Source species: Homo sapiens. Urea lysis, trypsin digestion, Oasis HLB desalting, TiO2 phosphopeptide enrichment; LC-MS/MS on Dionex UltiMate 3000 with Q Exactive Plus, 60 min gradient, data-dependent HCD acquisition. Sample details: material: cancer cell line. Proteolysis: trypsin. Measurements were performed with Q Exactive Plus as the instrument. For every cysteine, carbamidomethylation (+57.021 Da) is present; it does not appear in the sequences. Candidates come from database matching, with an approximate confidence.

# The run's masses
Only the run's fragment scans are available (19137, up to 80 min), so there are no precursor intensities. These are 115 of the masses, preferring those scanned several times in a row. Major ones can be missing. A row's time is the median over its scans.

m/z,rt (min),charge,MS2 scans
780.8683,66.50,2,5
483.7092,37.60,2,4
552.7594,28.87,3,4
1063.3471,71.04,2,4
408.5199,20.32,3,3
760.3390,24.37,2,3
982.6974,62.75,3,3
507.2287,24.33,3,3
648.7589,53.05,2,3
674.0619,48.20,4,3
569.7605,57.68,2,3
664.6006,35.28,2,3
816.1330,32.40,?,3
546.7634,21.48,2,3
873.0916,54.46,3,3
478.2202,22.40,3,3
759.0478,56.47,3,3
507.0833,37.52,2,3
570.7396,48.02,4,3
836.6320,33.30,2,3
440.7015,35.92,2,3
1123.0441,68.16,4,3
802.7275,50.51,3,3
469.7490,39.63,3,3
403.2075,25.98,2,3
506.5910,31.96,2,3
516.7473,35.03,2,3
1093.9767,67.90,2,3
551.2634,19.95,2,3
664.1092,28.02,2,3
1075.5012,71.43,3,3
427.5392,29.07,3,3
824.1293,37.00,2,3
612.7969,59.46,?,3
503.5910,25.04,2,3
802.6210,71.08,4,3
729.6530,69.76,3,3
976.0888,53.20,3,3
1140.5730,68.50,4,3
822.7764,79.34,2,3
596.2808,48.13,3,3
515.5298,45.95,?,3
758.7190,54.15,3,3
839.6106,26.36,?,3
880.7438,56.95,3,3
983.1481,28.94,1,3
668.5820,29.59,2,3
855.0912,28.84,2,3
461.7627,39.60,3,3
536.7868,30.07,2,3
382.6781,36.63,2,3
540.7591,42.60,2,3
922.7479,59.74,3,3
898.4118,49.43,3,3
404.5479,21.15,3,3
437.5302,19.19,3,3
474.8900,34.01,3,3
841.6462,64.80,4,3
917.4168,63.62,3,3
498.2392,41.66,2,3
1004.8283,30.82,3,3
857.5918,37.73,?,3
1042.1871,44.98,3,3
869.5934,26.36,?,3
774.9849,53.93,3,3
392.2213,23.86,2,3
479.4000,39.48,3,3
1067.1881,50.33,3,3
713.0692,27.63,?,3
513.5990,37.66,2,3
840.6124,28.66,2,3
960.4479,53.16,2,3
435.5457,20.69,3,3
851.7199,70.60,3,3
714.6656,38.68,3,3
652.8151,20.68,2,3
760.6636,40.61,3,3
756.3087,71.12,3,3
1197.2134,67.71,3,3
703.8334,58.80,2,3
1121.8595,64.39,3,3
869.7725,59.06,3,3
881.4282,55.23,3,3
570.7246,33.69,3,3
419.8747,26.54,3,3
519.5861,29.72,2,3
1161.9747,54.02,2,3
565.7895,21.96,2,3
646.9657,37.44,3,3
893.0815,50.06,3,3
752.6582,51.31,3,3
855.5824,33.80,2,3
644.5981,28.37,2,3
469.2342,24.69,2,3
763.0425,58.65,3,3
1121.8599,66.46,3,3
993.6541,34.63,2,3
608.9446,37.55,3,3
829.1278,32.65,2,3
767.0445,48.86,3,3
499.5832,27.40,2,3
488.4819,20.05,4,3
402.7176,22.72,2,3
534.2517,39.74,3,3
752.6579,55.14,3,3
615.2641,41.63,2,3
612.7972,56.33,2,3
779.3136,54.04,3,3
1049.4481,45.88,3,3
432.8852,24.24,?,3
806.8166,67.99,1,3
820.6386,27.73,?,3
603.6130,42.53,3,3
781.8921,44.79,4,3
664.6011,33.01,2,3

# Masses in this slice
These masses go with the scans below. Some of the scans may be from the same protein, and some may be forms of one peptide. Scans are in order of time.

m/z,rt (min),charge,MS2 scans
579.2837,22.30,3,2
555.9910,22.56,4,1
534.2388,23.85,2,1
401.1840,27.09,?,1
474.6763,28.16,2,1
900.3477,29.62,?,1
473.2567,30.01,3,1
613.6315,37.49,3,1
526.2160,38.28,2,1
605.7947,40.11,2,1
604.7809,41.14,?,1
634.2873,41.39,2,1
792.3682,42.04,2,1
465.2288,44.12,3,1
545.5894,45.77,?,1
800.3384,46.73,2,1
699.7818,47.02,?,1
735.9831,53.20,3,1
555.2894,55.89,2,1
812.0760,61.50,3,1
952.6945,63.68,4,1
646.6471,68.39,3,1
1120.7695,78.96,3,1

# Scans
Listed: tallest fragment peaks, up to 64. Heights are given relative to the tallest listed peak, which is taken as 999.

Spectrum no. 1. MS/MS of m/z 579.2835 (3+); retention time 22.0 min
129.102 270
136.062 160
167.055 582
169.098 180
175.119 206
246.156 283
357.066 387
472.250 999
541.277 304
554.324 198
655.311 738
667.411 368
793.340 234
Proposed sequence: KKEPAITSQNS(ph)PEAR
Est. probability: 0.99
Protein: Transcription elongation factor A protein 1 (TCEA1, P23193)
Peak assignments:
129.102 270 b2(2+)
136.062 160 unknown
167.055 582 unknown
169.098 180 PA internal
175.119 206 y1
246.156 283 y2
357.066 387 unknown
472.250 999 y4
541.277 304 y5-98
554.324 198 b5
655.311 738 y6-98
667.411 368 b6
793.340 234 unknown

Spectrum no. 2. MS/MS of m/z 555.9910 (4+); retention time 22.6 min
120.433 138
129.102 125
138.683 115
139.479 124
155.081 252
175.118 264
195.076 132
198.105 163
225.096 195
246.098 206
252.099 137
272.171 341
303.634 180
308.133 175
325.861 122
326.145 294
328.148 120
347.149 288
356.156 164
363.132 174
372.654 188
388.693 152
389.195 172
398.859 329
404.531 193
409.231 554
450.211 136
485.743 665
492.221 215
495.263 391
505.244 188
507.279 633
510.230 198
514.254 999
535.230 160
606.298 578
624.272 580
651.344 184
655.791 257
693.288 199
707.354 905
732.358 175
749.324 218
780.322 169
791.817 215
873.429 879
Proposed sequence: HSTPSNSSNPSGPPS(ph)PNSPHR
Est. probability: 0.98
Protein: Serine/threonine-protein kinase MRCK beta (CDC42BPB, Q9Y5S2)
Peak assignments:
120.433 138 unknown
129.102 125 unknown
138.683 115 unknown
139.479 124 unknown
155.081 252 GP internal
175.118 264 y1
195.076 132 unknown
198.105 163 unknown
225.096 195 b2
246.098 206 unknown
252.099 137 unknown
272.171 341 unknown
303.634 180 b6-18(2+)
308.133 175 b3-18
325.861 122 unknown
326.145 294 b3
328.148 120 unknown
347.149 288 b7-18(2+)
356.156 164 b7(2+)
363.132 174 unknown
372.654 188 unknown
388.693 152 y7-98(2+)
389.195 172 unknown
398.859 329 unknown
404.531 193 unknown
409.231 554 y3
450.211 136 unknown
485.743 665 y9-98(2+)
492.221 215 b5-18
495.263 391 unknown
505.244 188 unknown
507.279 633 unknown
510.230 198 b5
514.254 999 y10-98(2+)
535.230 160 unknown
606.298 578 y12-98(2+)
624.272 580 b6
651.344 184 unknown
655.791 257 unknown
693.288 199 b7-18
707.354 905 y6
732.358 175 unknown
749.324 218 unknown
780.322 169 b8-18
791.817 215 unknown
873.429 879 y8-98

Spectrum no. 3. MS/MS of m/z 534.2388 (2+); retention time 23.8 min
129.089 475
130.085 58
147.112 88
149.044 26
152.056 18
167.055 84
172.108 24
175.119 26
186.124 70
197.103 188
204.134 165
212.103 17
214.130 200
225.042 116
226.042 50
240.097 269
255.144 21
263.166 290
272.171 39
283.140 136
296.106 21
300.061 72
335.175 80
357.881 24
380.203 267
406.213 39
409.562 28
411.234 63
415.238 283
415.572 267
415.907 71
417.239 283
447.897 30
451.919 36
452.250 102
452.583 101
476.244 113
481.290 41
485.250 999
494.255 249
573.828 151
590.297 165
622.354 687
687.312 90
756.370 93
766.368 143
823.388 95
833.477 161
Proposed sequence: GRPS(ph)PSAMGK
Est. probability: 0.99
Protein: La-related protein 4B (LARP4B, Q92615)
Peak assignments:
129.089 475 unknown
130.085 58 y1-17
147.112 88 y1
149.044 26 unknown
152.056 18 unknown
167.055 84 unknown
172.108 24 unknown
175.119 26 unknown
186.124 70 y2-18
197.103 188 b2-17
204.134 165 y2
212.103 17 unknown
214.130 200 b2
225.042 116 unknown
226.042 50 unknown
240.097 269 unknown
255.144 21 unknown
263.166 290 unknown
272.171 39 unknown
283.140 136 unknown
296.106 21 unknown
300.061 72 unknown
335.175 80 y3
357.881 24 unknown
380.203 267 b4-98
406.213 39 y4
409.562 28 unknown
411.234 63 unknown
415.238 283 unknown
415.572 267 unknown
415.907 71 unknown
417.239 283 unknown
447.897 30 unknown
451.919 36 unknown
452.250 102 unknown
452.583 101 unknown
476.244 113 unknown
481.290 41 unknown
485.250 999 parent-98(2+)
494.255 249 unknown
573.828 151 unknown
590.297 165 y6
622.354 687 unknown
687.312 90 unknown
756.370 93 y8-98
766.368 143 b8-98
823.388 95 b9-98
833.477 161 unknown

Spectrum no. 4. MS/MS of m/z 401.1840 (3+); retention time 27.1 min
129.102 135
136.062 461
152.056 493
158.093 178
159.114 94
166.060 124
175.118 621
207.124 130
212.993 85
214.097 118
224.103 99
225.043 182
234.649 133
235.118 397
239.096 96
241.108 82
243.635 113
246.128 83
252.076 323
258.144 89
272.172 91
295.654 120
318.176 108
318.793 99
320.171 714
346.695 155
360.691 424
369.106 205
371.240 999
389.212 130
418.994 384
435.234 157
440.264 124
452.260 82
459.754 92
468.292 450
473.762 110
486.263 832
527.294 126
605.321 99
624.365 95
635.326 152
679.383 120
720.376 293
Proposed sequence: S(ph)NSLPHPAGGGK
Est. probability: 0.60
Alternative assignments: SNS(ph)LPHPAGGGK [0.30]
Protein: Dystrophia myotonica WD repeat-containing protein (DMWD, Q09019)
Peak assignments for the first candidate:
129.102 135 y1-18
136.062 461 unknown
152.056 493 unknown
158.093 178 unknown
159.114 94 unknown
166.060 124 unknown
175.118 621 unknown
207.124 130 unknown
212.993 85 unknown
214.097 118 unknown
224.103 99 unknown
225.043 182 unknown
234.649 133 unknown
235.118 397 unknown
239.096 96 unknown
241.108 82 unknown
243.635 113 y6(2+)
246.128 83 unknown
252.076 323 unknown
258.144 89 unknown
272.172 91 unknown
295.654 120 unknown
318.176 108 y4
318.793 99 unknown
320.171 714 unknown
346.695 155 unknown
360.691 424 y8(2+)
369.106 205 unknown
371.240 999 unknown
389.212 130 y5
418.994 384 unknown
435.234 157 unknown
440.264 124 unknown
452.260 82 unknown
459.754 92 unknown
468.292 450 unknown
473.762 110 unknown
486.263 832 y6
527.294 126 unknown
605.321 99 unknown
624.365 95 unknown
635.326 152 unknown
679.383 120 unknown
720.376 293 y8

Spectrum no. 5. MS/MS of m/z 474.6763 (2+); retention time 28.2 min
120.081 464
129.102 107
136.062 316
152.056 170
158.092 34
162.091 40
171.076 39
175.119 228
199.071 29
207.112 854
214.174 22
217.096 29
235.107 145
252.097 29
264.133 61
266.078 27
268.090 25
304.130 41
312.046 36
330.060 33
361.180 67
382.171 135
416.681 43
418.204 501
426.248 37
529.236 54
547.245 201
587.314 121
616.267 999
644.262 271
Proposed sequence: SFS(ph)EGGER
Est. probability: 0.99
Protein: mRNA decay activator protein ZFP36L1 (ZFP36L1, Q07352)
Peak assignments:
120.081 464 imm F
129.102 107 unknown
136.062 316 unknown
152.056 170 unknown
158.092 34 y1-17
162.091 40 unknown
171.076 39 unknown
175.119 228 y1
199.071 29 unknown
207.112 854 a2
214.174 22 unknown
217.096 29 b2-18
235.107 145 b2
252.097 29 unknown
264.133 61 unknown
266.078 27 unknown
268.090 25 unknown
304.130 41 b3-98
312.046 36 unknown
330.060 33 unknown
361.180 67 y3
382.171 135 y7-98(2+)
416.681 43 unknown
418.204 501 y4
426.248 37 unknown
529.236 54 y5-18
547.245 201 y5
587.314 121 unknown
616.267 999 y6-98
644.262 271 unknown

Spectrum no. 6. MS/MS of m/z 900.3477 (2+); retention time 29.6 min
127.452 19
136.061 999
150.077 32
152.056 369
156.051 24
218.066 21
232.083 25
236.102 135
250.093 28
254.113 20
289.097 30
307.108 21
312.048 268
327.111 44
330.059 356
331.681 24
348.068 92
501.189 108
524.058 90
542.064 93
Proposed sequence: none found

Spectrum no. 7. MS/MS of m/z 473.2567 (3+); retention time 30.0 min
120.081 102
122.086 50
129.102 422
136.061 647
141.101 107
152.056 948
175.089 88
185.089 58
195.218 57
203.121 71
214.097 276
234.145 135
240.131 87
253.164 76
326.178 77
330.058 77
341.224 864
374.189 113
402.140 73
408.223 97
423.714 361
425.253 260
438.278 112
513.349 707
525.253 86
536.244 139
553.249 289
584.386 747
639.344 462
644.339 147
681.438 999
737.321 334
Proposed sequence: KQS(ph)VVDPALRPK
Est. probability: 0.90
Protein: Katanin-interacting protein (KATNIP, O60303)
Peak assignments:
120.081 102 b2-18(2+)
122.086 50 unknown
129.102 422 y1-18
136.061 647 unknown
141.101 107 unknown
152.056 948 unknown
175.089 88 unknown
185.089 58 unknown
195.218 57 unknown
203.121 71 unknown
214.097 276 unknown
234.145 135 unknown
240.131 87 b2-17
253.164 76 unknown
326.178 77 b3-98
330.058 77 unknown
341.224 864 y6(2+)
374.189 113 unknown
402.140 73 unknown
408.223 97 unknown
423.714 361 unknown
425.253 260 b4-98
438.278 112 PALR internal
513.349 707 y4
525.253 86 unknown
536.244 139 unknown
553.249 289 unknown
584.386 747 y5
639.344 462 b6-98
644.339 147 unknown
681.438 999 y6
737.321 334 b6

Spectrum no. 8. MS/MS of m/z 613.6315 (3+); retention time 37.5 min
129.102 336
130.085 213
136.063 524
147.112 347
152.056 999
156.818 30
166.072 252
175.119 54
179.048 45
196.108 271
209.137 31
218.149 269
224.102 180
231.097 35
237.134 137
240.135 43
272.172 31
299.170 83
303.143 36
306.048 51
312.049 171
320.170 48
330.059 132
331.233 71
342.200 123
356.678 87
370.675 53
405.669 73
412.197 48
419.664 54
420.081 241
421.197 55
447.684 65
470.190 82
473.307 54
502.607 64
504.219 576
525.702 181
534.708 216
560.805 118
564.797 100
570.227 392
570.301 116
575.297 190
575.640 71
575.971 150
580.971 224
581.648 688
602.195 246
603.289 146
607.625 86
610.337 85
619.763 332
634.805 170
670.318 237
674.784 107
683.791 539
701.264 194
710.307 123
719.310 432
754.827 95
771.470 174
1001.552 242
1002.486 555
Proposed sequence: YRS(ph)DVHTEAVQAALAK
Est. probability: 0.99
Protein: Disco-interacting protein 2 homolog C (DIP2C, Q9Y2E4)
Peak assignments:
129.102 336 y1-18
130.085 213 y1-17
136.063 524 unknown
147.112 347 y1
152.056 999 unknown
156.818 30 unknown
166.072 252 unknown
175.119 54 unknown
179.048 45 unknown
196.108 271 unknown
209.137 31 unknown
218.149 269 y2
224.102 180 unknown
231.097 35 TE internal
237.134 137 VH internal
240.135 43 unknown
272.172 31 unknown
299.170 83 AVQ internal
303.143 36 b2-17
306.048 51 unknown
312.049 171 unknown
320.170 48 b2
330.059 132 unknown
331.233 71 y3
342.200 123 unknown
356.678 87 unknown
370.675 53 b6-98(2+)
405.669 73 unknown
412.197 48 unknown
419.664 54 b6(2+)
420.081 241 unknown
421.197 55 b7-98(2+)
447.684 65 unknown
470.190 82 b7(2+)
473.307 54 y5
502.607 64 unknown
504.219 576 b4-98
525.702 181 b8-18(2+)
534.708 216 b8(2+)
560.805 118 y11-18(2+)
564.797 100 unknown
570.227 392 b9(2+)
570.301 116 unknown
575.297 190 unknown
575.640 71 unknown
575.971 150 unknown
580.971 224 parent-98(3+)
581.648 688 unknown
602.195 246 b4
603.289 146 b5-98
607.625 86 parent-18(3+)
610.337 85 y12-18(2+)
619.763 332 b10(2+)
634.805 170 b11-98(2+)
670.318 237 b12-98(2+)
674.784 107 b11-18(2+)
683.791 539 b11(2+)
701.264 194 b5
710.307 123 b12-18(2+)
719.310 432 b12(2+)
754.827 95 b13(2+)
771.470 174 y8
1001.552 242 y10
1002.486 555 unknown

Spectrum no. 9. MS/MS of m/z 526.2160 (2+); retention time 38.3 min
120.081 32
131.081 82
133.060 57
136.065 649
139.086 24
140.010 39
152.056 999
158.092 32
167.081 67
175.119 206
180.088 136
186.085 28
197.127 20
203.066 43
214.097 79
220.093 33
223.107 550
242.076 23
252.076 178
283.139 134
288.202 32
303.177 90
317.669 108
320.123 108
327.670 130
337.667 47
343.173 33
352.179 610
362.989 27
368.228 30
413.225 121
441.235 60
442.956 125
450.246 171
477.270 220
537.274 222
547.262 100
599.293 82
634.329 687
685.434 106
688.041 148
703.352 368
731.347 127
Proposed sequence: SYS(ph)PSFQR
Est. probability: 0.99
Protein: Rho GTPase-activating protein 23 (ARHGAP23, Q9P227)
Peak assignments:
120.081 32 imm F
131.081 82 unknown
133.060 57 unknown
136.065 649 unknown
139.086 24 unknown
140.010 39 unknown
152.056 999 unknown
158.092 32 y1-17
167.081 67 unknown
175.119 206 y1
180.088 136 unknown
186.085 28 unknown
197.127 20 unknown
203.066 43 unknown
214.097 79 unknown
220.093 33 unknown
223.107 550 a2
242.076 23 unknown
252.076 178 unknown
283.139 134 unknown
288.202 32 unknown
303.177 90 y2
317.669 108 y5(2+)
320.123 108 b3-98
327.670 130 unknown
337.667 47 unknown
343.173 33 unknown
352.179 610 y6-98(2+)
362.989 27 unknown
368.228 30 unknown
413.225 121 unknown
441.235 60 unknown
442.956 125 unknown
450.246 171 y3
477.270 220 unknown
537.274 222 y4
547.262 100 unknown
599.293 82 unknown
634.329 687 y5
685.434 106 unknown
688.041 148 unknown
703.352 368 y6-98
731.347 127 unknown

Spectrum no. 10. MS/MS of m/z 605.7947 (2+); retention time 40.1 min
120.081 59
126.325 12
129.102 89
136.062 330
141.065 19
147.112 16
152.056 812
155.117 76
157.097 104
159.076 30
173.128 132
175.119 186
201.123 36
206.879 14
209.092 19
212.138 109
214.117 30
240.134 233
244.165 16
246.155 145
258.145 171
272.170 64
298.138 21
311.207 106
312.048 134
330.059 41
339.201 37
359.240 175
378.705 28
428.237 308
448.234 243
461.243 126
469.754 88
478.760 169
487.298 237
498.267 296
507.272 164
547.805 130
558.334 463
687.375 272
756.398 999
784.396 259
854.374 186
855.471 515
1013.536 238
Proposed sequence: VGTVS(ph)EAQLAR
Est. probability: 0.99
Protein: Myoferlin (MYOF, Q9NZM1)
Peak assignments:
120.081 59 unknown
126.325 12 unknown
129.102 89 a2
136.062 330 unknown
141.065 19 GT-18 internal
147.112 16 unknown
152.056 812 unknown
155.117 76 unknown
157.097 104 b2
159.076 30 GT internal
173.128 132 TV-28 internal
175.119 186 y1
201.123 36 TV internal
206.879 14 unknown
209.092 19 unknown
212.138 109 unknown
214.117 30 unknown
240.134 233 b3-18
244.165 16 unknown
246.155 145 y2
258.145 171 b3
272.170 64 unknown
298.138 21 unknown
311.207 106 unknown
312.048 134 unknown
330.059 41 unknown
339.201 37 b4-18
359.240 175 y3
378.705 28 y7-98(2+)
428.237 308 y8-98(2+)
448.234 243 unknown
461.243 126 unknown
469.754 88 unknown
478.760 169 y9-98(2+)
487.298 237 y4
498.267 296 unknown
507.272 164 y10-98(2+)
547.805 130 unknown
558.334 463 y5
687.375 272 y6
756.398 999 y7-98
784.396 259 unknown
854.374 186 y7
855.471 515 y8-98
1013.536 238 y10-98

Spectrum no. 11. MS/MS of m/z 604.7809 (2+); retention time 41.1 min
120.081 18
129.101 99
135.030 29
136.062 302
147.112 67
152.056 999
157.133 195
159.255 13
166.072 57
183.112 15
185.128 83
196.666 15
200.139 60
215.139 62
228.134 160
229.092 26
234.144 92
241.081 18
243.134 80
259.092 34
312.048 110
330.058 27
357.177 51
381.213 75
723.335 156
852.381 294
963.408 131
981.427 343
Proposed sequence: VQELAPAS(ph)GEK
Est. probability: 0.50
Protein: Genetic suppressor element 1 (GSE1, Q14687), if the peptide is right
Peak assignments:
120.081 18 unknown
129.101 99 y1-18
135.030 29 unknown
136.062 302 unknown
147.112 67 y1
152.056 999 unknown
157.133 195 unknown
159.255 13 unknown
166.072 57 unknown
183.112 15 unknown
185.128 83 unknown
196.666 15 unknown
200.139 60 a2
215.139 62 unknown
228.134 160 b2
229.092 26 unknown
234.144 92 unknown
241.081 18 unknown
243.134 80 unknown
259.092 34 unknown
312.048 110 unknown
330.058 27 unknown
357.177 51 b3
381.213 75 unknown
723.335 156 unknown
852.381 294 y8
963.408 131 y9-18
981.427 343 y9

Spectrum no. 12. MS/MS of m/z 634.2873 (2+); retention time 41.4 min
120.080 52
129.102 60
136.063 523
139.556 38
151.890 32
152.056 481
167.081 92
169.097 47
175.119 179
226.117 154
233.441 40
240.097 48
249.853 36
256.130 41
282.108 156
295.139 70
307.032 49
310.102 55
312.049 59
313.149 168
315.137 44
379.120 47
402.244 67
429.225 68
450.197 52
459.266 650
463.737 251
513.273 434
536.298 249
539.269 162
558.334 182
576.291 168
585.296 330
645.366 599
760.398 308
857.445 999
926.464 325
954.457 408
Proposed sequence: GSVS(ph)PDSVGGGLR
Est. probability: 0.99
Protein: Tensin-3 (TNS3, Q68CZ2)
Peak assignments:
120.080 52 unknown
129.102 60 unknown
136.063 523 unknown
139.556 38 unknown
151.890 32 unknown
152.056 481 unknown
167.081 92 unknown
169.097 47 unknown
175.119 179 y1
226.117 154 b3-18
233.441 40 unknown
240.097 48 unknown
249.853 36 unknown
256.130 41 unknown
282.108 156 unknown
295.139 70 unknown
307.032 49 unknown
310.102 55 unknown
312.049 59 unknown
313.149 168 b4-98
315.137 44 unknown
379.120 47 unknown
402.244 67 y4
429.225 68 y9(2+)
450.197 52 unknown
459.266 650 y5
463.737 251 y10-98(2+)
513.273 434 y11-98(2+)
536.298 249 unknown
539.269 162 unknown
558.334 182 y6
576.291 168 unknown
585.296 330 parent-98(2+)
645.366 599 y7
760.398 308 y8
857.445 999 y9
926.464 325 y10-98
954.457 408 unknown

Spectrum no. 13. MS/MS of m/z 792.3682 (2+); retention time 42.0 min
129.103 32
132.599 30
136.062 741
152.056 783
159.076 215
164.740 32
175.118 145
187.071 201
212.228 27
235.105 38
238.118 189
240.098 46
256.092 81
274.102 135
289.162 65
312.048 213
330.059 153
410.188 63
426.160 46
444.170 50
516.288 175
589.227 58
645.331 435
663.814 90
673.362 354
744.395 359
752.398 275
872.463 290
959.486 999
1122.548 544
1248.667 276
Proposed sequence: DASSTYSQVENLNR
Est. probability: 0.99
Protein: Leucine-rich repeat and WD repeat-containing protein 1 (LRWD1, Q9UFC0)
Peak assignments:
129.103 32 unknown
132.599 30 unknown
136.062 741 unknown
152.056 783 unknown
159.076 215 a2
164.740 32 unknown
175.118 145 y1
187.071 201 b2
212.228 27 unknown
235.105 38 unknown
238.118 189 unknown
240.098 46 unknown
256.092 81 b3-18
274.102 135 b3
289.162 65 y2
312.048 213 unknown
330.059 153 unknown
410.188 63 unknown
426.160 46 unknown
444.170 50 b5-18
516.288 175 y4
589.227 58 unknown
645.331 435 y5
663.814 90 unknown
673.362 354 unknown
744.395 359 y6
752.398 275 unknown
872.463 290 y7
959.486 999 y8
1122.548 544 y9
1248.667 276 unknown

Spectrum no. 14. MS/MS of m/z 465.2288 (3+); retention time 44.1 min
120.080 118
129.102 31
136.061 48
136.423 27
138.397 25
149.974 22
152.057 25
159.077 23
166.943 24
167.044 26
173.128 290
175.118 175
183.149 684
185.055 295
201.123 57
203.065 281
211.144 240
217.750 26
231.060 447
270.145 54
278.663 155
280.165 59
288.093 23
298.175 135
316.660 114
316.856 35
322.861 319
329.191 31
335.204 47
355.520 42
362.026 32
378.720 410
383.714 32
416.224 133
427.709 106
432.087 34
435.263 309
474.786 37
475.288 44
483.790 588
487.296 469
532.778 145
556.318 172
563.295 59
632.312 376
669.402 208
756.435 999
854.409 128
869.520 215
Proposed sequence: DDVPLSLS(ph)PSKR
Est. probability: 0.99
Protein: Leucine-rich repeat and WD repeat-containing protein 1 (LRWD1, Q9UFC0)
Peak assignments:
120.080 118 unknown
129.102 31 unknown
136.061 48 unknown
136.423 27 unknown
138.397 25 unknown
149.974 22 unknown
152.057 25 unknown
159.077 23 unknown
166.943 24 unknown
167.044 26 unknown
173.128 290 LS-28 internal
175.118 175 y1
183.149 684 PL-28 internal
185.055 295 unknown
201.123 57 LS internal
203.065 281 a2
211.144 240 PL internal
217.750 26 unknown
231.060 447 b2
270.145 54 unknown
278.663 155 y5-98(2+)
280.165 59 PLS-18 internal
288.093 23 unknown
298.175 135 PLS internal
316.660 114 unknown
316.856 35 unknown
322.861 319 unknown
329.191 31 unknown
335.204 47 y6-98(2+)
355.520 42 y9(3+)
362.026 32 unknown
378.720 410 y7-98(2+)
383.714 32 unknown
416.224 133 unknown
427.709 106 y7(2+)
432.087 34 unknown
435.263 309 y8-98(2+)
474.786 37 unknown
475.288 44 unknown
483.790 588 y9-98(2+)
487.296 469 y4
532.778 145 y9(2+)
556.318 172 y5-98
563.295 59 unknown
632.312 376 unknown
669.402 208 y6-98
756.435 999 y7-98
854.409 128 y7
869.520 215 y8-98

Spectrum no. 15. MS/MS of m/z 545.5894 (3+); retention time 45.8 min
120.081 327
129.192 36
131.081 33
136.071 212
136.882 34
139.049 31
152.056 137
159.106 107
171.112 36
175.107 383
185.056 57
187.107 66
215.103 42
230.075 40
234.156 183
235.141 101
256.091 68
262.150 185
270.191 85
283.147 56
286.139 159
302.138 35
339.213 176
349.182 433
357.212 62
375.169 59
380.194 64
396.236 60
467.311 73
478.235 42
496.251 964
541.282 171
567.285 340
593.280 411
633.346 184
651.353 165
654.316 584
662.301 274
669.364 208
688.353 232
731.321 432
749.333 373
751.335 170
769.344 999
Proposed sequence: RLS(ph)GVSSVDSAFSSR
Est. probability: 0.99
Protein: Receptor-interacting serine/threonine-protein kinase 4 (RIPK4, P57078)
Peak assignments:
120.081 327 imm F
129.192 36 unknown
131.081 33 unknown
136.071 212 unknown
136.882 34 unknown
139.049 31 unknown
152.056 137 unknown
159.106 107 unknown
171.112 36 unknown
175.107 383 unknown
185.056 57 unknown
187.107 66 VS internal
215.103 42 VD internal
230.075 40 unknown
234.156 183 unknown
235.141 101 unknown
256.091 68 unknown
262.150 185 y2
270.191 85 b2
283.147 56 unknown
286.139 159 unknown
302.138 35 unknown
339.213 176 b3-98
349.182 433 y3
357.212 62 unknown
375.169 59 b7-18(2+)
380.194 64 unknown
396.236 60 b4-98
467.311 73 unknown
478.235 42 unknown
496.251 964 y4
541.282 171 unknown
567.285 340 y5
593.280 411 b5
633.346 184 unknown
651.353 165 unknown
654.316 584 y6
662.301 274 b6-18
669.364 208 b7-98
688.353 232 unknown
731.321 432 y14-17(2+)
749.333 373 b7-18
751.335 170 y7-18
769.344 999 y7

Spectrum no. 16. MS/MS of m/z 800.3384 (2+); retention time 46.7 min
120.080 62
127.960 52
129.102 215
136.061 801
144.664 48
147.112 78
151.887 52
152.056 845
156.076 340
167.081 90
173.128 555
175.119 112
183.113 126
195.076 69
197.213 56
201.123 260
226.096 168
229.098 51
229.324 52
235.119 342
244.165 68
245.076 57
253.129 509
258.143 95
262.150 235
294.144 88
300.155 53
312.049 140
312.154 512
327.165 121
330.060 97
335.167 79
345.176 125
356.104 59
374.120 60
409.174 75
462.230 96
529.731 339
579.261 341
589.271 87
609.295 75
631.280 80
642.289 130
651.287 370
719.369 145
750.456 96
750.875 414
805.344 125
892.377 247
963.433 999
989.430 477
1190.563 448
Proposed sequence: SLGSVS(ph)PSSSGFSSPH
Est. probability: 0.99
Protein: Tensin-3 (TNS3, Q68CZ2)
Peak assignments:
120.080 62 imm F
127.960 52 unknown
129.102 215 unknown
136.061 801 unknown
144.664 48 unknown
147.112 78 unknown
151.887 52 unknown
152.056 845 unknown
156.076 340 y1
167.081 90 unknown
173.128 555 a2
175.119 112 unknown
183.113 126 b2-18
195.076 69 unknown
197.213 56 unknown
201.123 260 b2
226.096 168 unknown
229.098 51 unknown
229.324 52 unknown
235.119 342 y2-18
244.165 68 unknown
245.076 57 unknown
253.129 509 y2
258.143 95 b3
262.150 235 unknown
294.144 88 unknown
300.155 53 unknown
312.049 140 unknown
312.154 512 unknown
327.165 121 b4-18
330.060 97 unknown
335.167 79 unknown
345.176 125 b4
356.104 59 unknown
374.120 60 unknown
409.174 75 unknown
462.230 96 unknown
529.731 339 y11-98(2+)
579.261 341 y12-98(2+)
589.271 87 unknown
609.295 75 unknown
631.280 80 y6
642.289 130 unknown
651.287 370 y14-98(2+)
719.369 145 unknown
750.456 96 unknown
750.875 414 unknown
805.344 125 y8
892.377 247 y9
963.433 999 unknown
989.430 477 y10
1190.563 448 unknown

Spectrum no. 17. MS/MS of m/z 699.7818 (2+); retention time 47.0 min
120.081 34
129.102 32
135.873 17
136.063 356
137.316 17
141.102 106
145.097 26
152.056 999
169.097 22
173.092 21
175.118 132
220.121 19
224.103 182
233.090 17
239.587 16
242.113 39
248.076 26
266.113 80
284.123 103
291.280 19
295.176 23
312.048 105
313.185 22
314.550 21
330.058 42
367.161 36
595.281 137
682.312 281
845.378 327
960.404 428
Proposed sequence: ATS(ph)VDYSSFADR
Est. probability: 0.90
Alternative assignments: AT(ph)SVDYSSFADR [0.05]
Protein: Isoform 2 of C2 domain-containing protein 5 (C2CD5, Q86YS7-2)
Peak assignments for the first candidate:
120.081 34 imm F
129.102 32 unknown
135.873 17 unknown
136.063 356 unknown
137.316 17 unknown
141.102 106 unknown
145.097 26 a2
152.056 999 unknown
169.097 22 unknown
173.092 21 b2
175.118 132 y1
220.121 19 unknown
224.103 182 unknown
233.090 17 unknown
239.587 16 unknown
242.113 39 b3-98
248.076 26 unknown
266.113 80 unknown
284.123 103 unknown
291.280 19 unknown
295.176 23 unknown
312.048 105 unknown
313.185 22 unknown
314.550 21 unknown
330.058 42 unknown
367.161 36 unknown
595.281 137 y5
682.312 281 y6
845.378 327 y7
960.404 428 y8

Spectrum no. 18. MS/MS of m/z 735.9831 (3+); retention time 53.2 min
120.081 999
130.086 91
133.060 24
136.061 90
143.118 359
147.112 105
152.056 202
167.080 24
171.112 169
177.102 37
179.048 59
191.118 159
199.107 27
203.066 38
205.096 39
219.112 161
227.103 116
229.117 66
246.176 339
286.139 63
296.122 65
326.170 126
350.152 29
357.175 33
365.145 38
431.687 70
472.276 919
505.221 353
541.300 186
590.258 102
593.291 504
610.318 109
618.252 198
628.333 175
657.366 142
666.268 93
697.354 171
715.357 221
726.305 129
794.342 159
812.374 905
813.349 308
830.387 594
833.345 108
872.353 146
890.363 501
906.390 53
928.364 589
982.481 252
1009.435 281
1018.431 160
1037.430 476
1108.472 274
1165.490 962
Proposed sequence: FAMMHGGTGFAGIDSSS(ph)PEVK
Est. probability: 0.95
Protein: Poly(rC)-binding protein 1 (PCBP1, Q15365)
Peak assignments:
120.081 999 imm F
130.086 91 y1-17
133.060 24 unknown
136.061 90 unknown
143.118 359 GI-28 internal
147.112 105 y1
152.056 202 unknown
167.080 24 unknown
171.112 169 GI internal
177.102 37 GF-28 internal
179.048 59 unknown
191.118 159 a2
199.107 27 PE-28 internal
203.066 38 DS internal
205.096 39 GF internal
219.112 161 b2
227.103 116 PE internal
229.117 66 ID internal
246.176 339 unknown
286.139 63 GID internal
296.122 65 unknown
326.170 126 PEV internal
350.152 29 b3
357.175 33 AGID internal
365.145 38 unknown
431.687 70 unknown
472.276 919 y4
505.221 353 unknown
541.300 186 y5-98
590.258 102 a5
593.291 504 unknown
610.318 109 unknown
618.252 198 b5
628.333 175 y6-98
657.366 142 unknown
666.268 93 unknown
697.354 171 unknown
715.357 221 y7-98
726.305 129 y6
794.342 159 unknown
812.374 905 unknown
813.349 308 unknown
830.387 594 y8-98
833.345 108 b8
872.353 146 b9-18
890.363 501 b9
906.390 53 unknown
928.364 589 y8
982.481 252 unknown
1009.435 281 a10
1018.431 160 unknown
1037.430 476 b10
1108.472 274 b11
1165.490 962 b12

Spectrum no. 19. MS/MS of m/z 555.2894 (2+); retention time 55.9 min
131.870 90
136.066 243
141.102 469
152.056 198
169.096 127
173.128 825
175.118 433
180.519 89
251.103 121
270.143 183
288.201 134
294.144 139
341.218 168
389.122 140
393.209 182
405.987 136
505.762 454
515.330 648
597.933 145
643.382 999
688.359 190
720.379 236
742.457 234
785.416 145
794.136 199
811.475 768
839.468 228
Proposed sequence: SLS(ph)VQNLIR
Est. probability: 0.95
Alternative assignments: S(ph)LSVQNLIR [0.05]
Protein: Potassium voltage-gated channel subfamily KQT member 5 (KCNQ5, Q9NR82)
Peak assignments for the first candidate:
131.870 90 unknown
136.066 243 unknown
141.102 469 unknown
152.056 198 unknown
169.096 127 unknown
173.128 825 a2
175.118 433 y1
180.519 89 unknown
251.103 121 unknown
270.143 183 b3-98
288.201 134 y2
294.144 139 unknown
341.218 168 NLI internal
389.122 140 unknown
393.209 182 unknown
405.987 136 unknown
505.762 454 unknown
515.330 648 y4
597.933 145 unknown
643.382 999 y5
688.359 190 unknown
720.379 236 unknown
742.457 234 y6
785.416 145 unknown
794.136 199 unknown
811.475 768 y7-98
839.468 228 unknown

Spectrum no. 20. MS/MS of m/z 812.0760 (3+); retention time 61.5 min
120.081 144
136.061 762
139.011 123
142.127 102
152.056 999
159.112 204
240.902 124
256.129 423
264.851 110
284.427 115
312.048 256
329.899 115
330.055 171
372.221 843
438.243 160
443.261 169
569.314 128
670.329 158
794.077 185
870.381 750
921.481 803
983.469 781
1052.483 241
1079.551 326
Proposed sequence: (ac)-AAPRPS(ph)PAISVSVSAPAFYAPQK
Est. probability: 0.90
Protein: Zyxin (ZYX, Q15942)
Peak assignments:
120.081 144 imm F
136.061 762 unknown
139.011 123 unknown
142.127 102 unknown
152.056 999 unknown
159.112 204 unknown
240.902 124 unknown
256.129 423 SAP internal
264.851 110 unknown
284.427 115 unknown
312.048 256 unknown
329.899 115 unknown
330.055 171 unknown
372.221 843 y3
438.243 160 b4
443.261 169 y4
569.314 128 unknown
670.329 158 unknown
794.077 185 unknown
870.381 750 b8
921.481 803 y8
983.469 781 b9
1052.483 241 b10-18
1079.551 326 y10

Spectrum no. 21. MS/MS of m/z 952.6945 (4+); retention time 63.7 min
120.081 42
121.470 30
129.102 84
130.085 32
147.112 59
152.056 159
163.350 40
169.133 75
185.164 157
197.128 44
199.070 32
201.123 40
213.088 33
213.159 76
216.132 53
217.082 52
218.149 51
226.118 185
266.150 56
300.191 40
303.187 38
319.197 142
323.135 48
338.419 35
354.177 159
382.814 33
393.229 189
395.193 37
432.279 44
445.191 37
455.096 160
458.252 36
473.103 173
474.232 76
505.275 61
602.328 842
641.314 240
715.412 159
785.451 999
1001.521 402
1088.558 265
Proposed sequence: LVSPPASAAASS(ph)PSSSPS(ph)PQPVSELDLSSEPQQLTAK
Est. probability: 0.10
Alternative assignments: LVSPPASAAASS(ph)PSSS(ph)PSPQPVSELDLSSEPQQLTAK [0.10]; LVSPPASAAASSPSSS(ph)PS(ph)PQPVSELDLSSEPQQLTAK [0.10]
Protein: Isoform 3 of Protein LSM14 homolog B (LSM14B, Q9BX40-3) (or a close relative), if the peptide is right
Peak assignments for the first candidate:
120.081 42 unknown
121.470 30 unknown
129.102 84 y1-18
130.085 32 y1-17
147.112 59 y1
152.056 159 unknown
163.350 40 unknown
169.133 75 PV-28 internal
185.164 157 a2
197.128 44 PV internal
199.070 32 SE-18 internal
201.123 40 y2-17
213.088 33 unknown
213.159 76 b2
216.132 53 unknown
217.082 52 SE internal
218.149 51 y2
226.118 185 PQ internal
266.150 56 PPA internal
300.191 40 b3
303.187 38 unknown
319.197 142 y3
323.135 48 unknown
338.419 35 unknown
354.177 159 PQQ internal
382.814 33 unknown
393.229 189 y7(2+)
395.193 37 unknown
432.279 44 y4
445.191 37 SELD internal
455.096 160 unknown
458.252 36 unknown
473.103 173 unknown
474.232 76 unknown
505.275 61 unknown
602.328 842 unknown
641.314 240 PVSELD internal
715.412 159 unknown
785.451 999 y7
1001.521 402 y9
1088.558 265 y10

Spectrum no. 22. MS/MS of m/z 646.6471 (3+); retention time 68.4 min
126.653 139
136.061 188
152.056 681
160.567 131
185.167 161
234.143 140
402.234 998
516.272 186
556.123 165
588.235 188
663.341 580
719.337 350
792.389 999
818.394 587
Proposed sequence: SS(ph)PGPDTLVVLEFNPASK
Est. probability: 0.65
Alternative assignments: S(ph)SPGPDTLVVLEFNPASK [0.15]; SSPGPDT(ph)LVVLEFNPASK [0.10]
Protein: Katanin-interacting protein (KATNIP, O60303)
Peak assignments for the first candidate:
126.653 139 unknown
136.061 188 unknown
152.056 681 unknown
160.567 131 unknown
185.167 161 unknown
234.143 140 y2
402.234 998 y4
516.272 186 y5
556.123 165 unknown
588.235 188 unknown
663.341 580 y6
719.337 350 unknown
792.389 999 y7
818.394 587 unknown

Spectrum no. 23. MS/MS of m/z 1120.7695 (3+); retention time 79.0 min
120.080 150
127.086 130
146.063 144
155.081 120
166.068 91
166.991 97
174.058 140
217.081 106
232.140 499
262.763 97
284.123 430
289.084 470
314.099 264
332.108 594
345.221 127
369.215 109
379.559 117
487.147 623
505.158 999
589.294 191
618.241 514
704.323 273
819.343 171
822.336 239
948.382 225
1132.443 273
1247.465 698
Proposed sequence: (ac)-MDTDLYDEFGNYIGPELDS(ph)DEDDDELGR
Est. probability: 0.90
Protein: 116 kDa U5 small nuclear ribonucleoprotein component (EFTUD2, Q15029)
Peak assignments:
120.080 150 imm F
127.086 130 GP-28 internal
146.063 144 a1
155.081 120 GP internal
166.068 91 unknown
166.991 97 unknown
174.058 140 b1
217.081 106 DT internal
232.140 499 y2
262.763 97 unknown
284.123 430 GPE internal
289.084 470 b2
314.099 264 DTD-18 internal
332.108 594 DTD internal
345.221 127 y3
369.215 109 unknown
379.559 117 unknown
487.147 623 b4-18
505.158 999 b4
589.294 191 y5
618.241 514 b5
704.323 273 y6
819.343 171 y7
822.336 239 y15-98(2+)
948.382 225 y8
1132.443 273 y10-98
1247.465 698 y11-98

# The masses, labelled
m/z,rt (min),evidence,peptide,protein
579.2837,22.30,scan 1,KKEPAITSQNS(ph)PEAR,TCEA1
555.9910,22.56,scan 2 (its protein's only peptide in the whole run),HSTPSNSSNPSGPPS(ph)PNSPHR,CDC42BPB (rests on one peptide)
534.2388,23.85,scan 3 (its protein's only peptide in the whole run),GRPS(ph)PSAMGK,LARP4B (rests on one peptide)
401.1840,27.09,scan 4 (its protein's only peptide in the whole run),S(ph)NSLPHPAGGGK (site uncertain),DMWD (rests on one peptide)
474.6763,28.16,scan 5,SFS(ph)EGGER,ZFP36L1
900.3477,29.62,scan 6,unknown,-
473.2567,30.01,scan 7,KQS(ph)VVDPALRPK,KATNIP
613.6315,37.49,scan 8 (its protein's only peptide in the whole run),YRS(ph)DVHTEAVQAALAK,DIP2C (rests on one peptide)
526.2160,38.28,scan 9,SYS(ph)PSFQR,ARHGAP23
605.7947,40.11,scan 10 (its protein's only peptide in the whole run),VGTVS(ph)EAQLAR,MYOF (rests on one peptide)
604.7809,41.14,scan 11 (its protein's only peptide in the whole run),VQELAPAS(ph)GEK (only a guess),"GSE1, if the peptide is right (rests on one peptide)"
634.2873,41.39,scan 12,GSVS(ph)PDSVGGGLR,TNS3
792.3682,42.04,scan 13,DASSTYSQVENLNR,LRWD1
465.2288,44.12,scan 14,DDVPLSLS(ph)PSKR,LRWD1
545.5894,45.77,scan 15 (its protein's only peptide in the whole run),RLS(ph)GVSSVDSAFSSR,RIPK4 (rests on one peptide)
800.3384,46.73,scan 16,SLGSVS(ph)PSSSGFSSPH,TNS3
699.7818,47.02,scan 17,ATS(ph)VDYSSFADR (site uncertain),C2CD5
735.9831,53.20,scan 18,FAMMHGGTGFAGIDSSS(ph)PEVK,PCBP1
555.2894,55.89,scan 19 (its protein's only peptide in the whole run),SLS(ph)VQNLIR (site uncertain),KCNQ5 (rests on one peptide)
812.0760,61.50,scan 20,(ac)-AAPRPS(ph)PAISVSVSAPAFYAPQK,ZYX
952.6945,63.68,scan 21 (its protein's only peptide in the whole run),LVSPPASAAASS(ph)PSSSPS(ph)PQPVSELDLSSEPQQLTAK (only a guess),"LSM14B (or a close relative), if the peptide is right (rests on one peptide)"
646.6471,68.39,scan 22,SS(ph)PGPDTLVVLEFNPASK (site uncertain),KATNIP
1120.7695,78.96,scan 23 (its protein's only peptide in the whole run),(ac)-MDTDLYDEFGNYIGPELDS(ph)DEDDDELGR,EFTUD2 (rests on one peptide)

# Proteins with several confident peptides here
- Scans 7 and 22: 2 peptides of Katanin-interacting protein (KATNIP, O60303). These scans cover residues 252-269 and 1594-1605 of its 1618 residues.
- Scans 12 and 16: 2 peptides of Tensin-3 (TNS3, Q68CZ2). These scans cover residues 729-741 and 1110-1125 of its 1445 residues.
- Scans 13 and 14: 2 peptides of Leucine-rich repeat and WD repeat-containing protein 1 (LRWD1, Q9UFC0). These scans cover residues 126-139 and 236-247 of its 647 residues.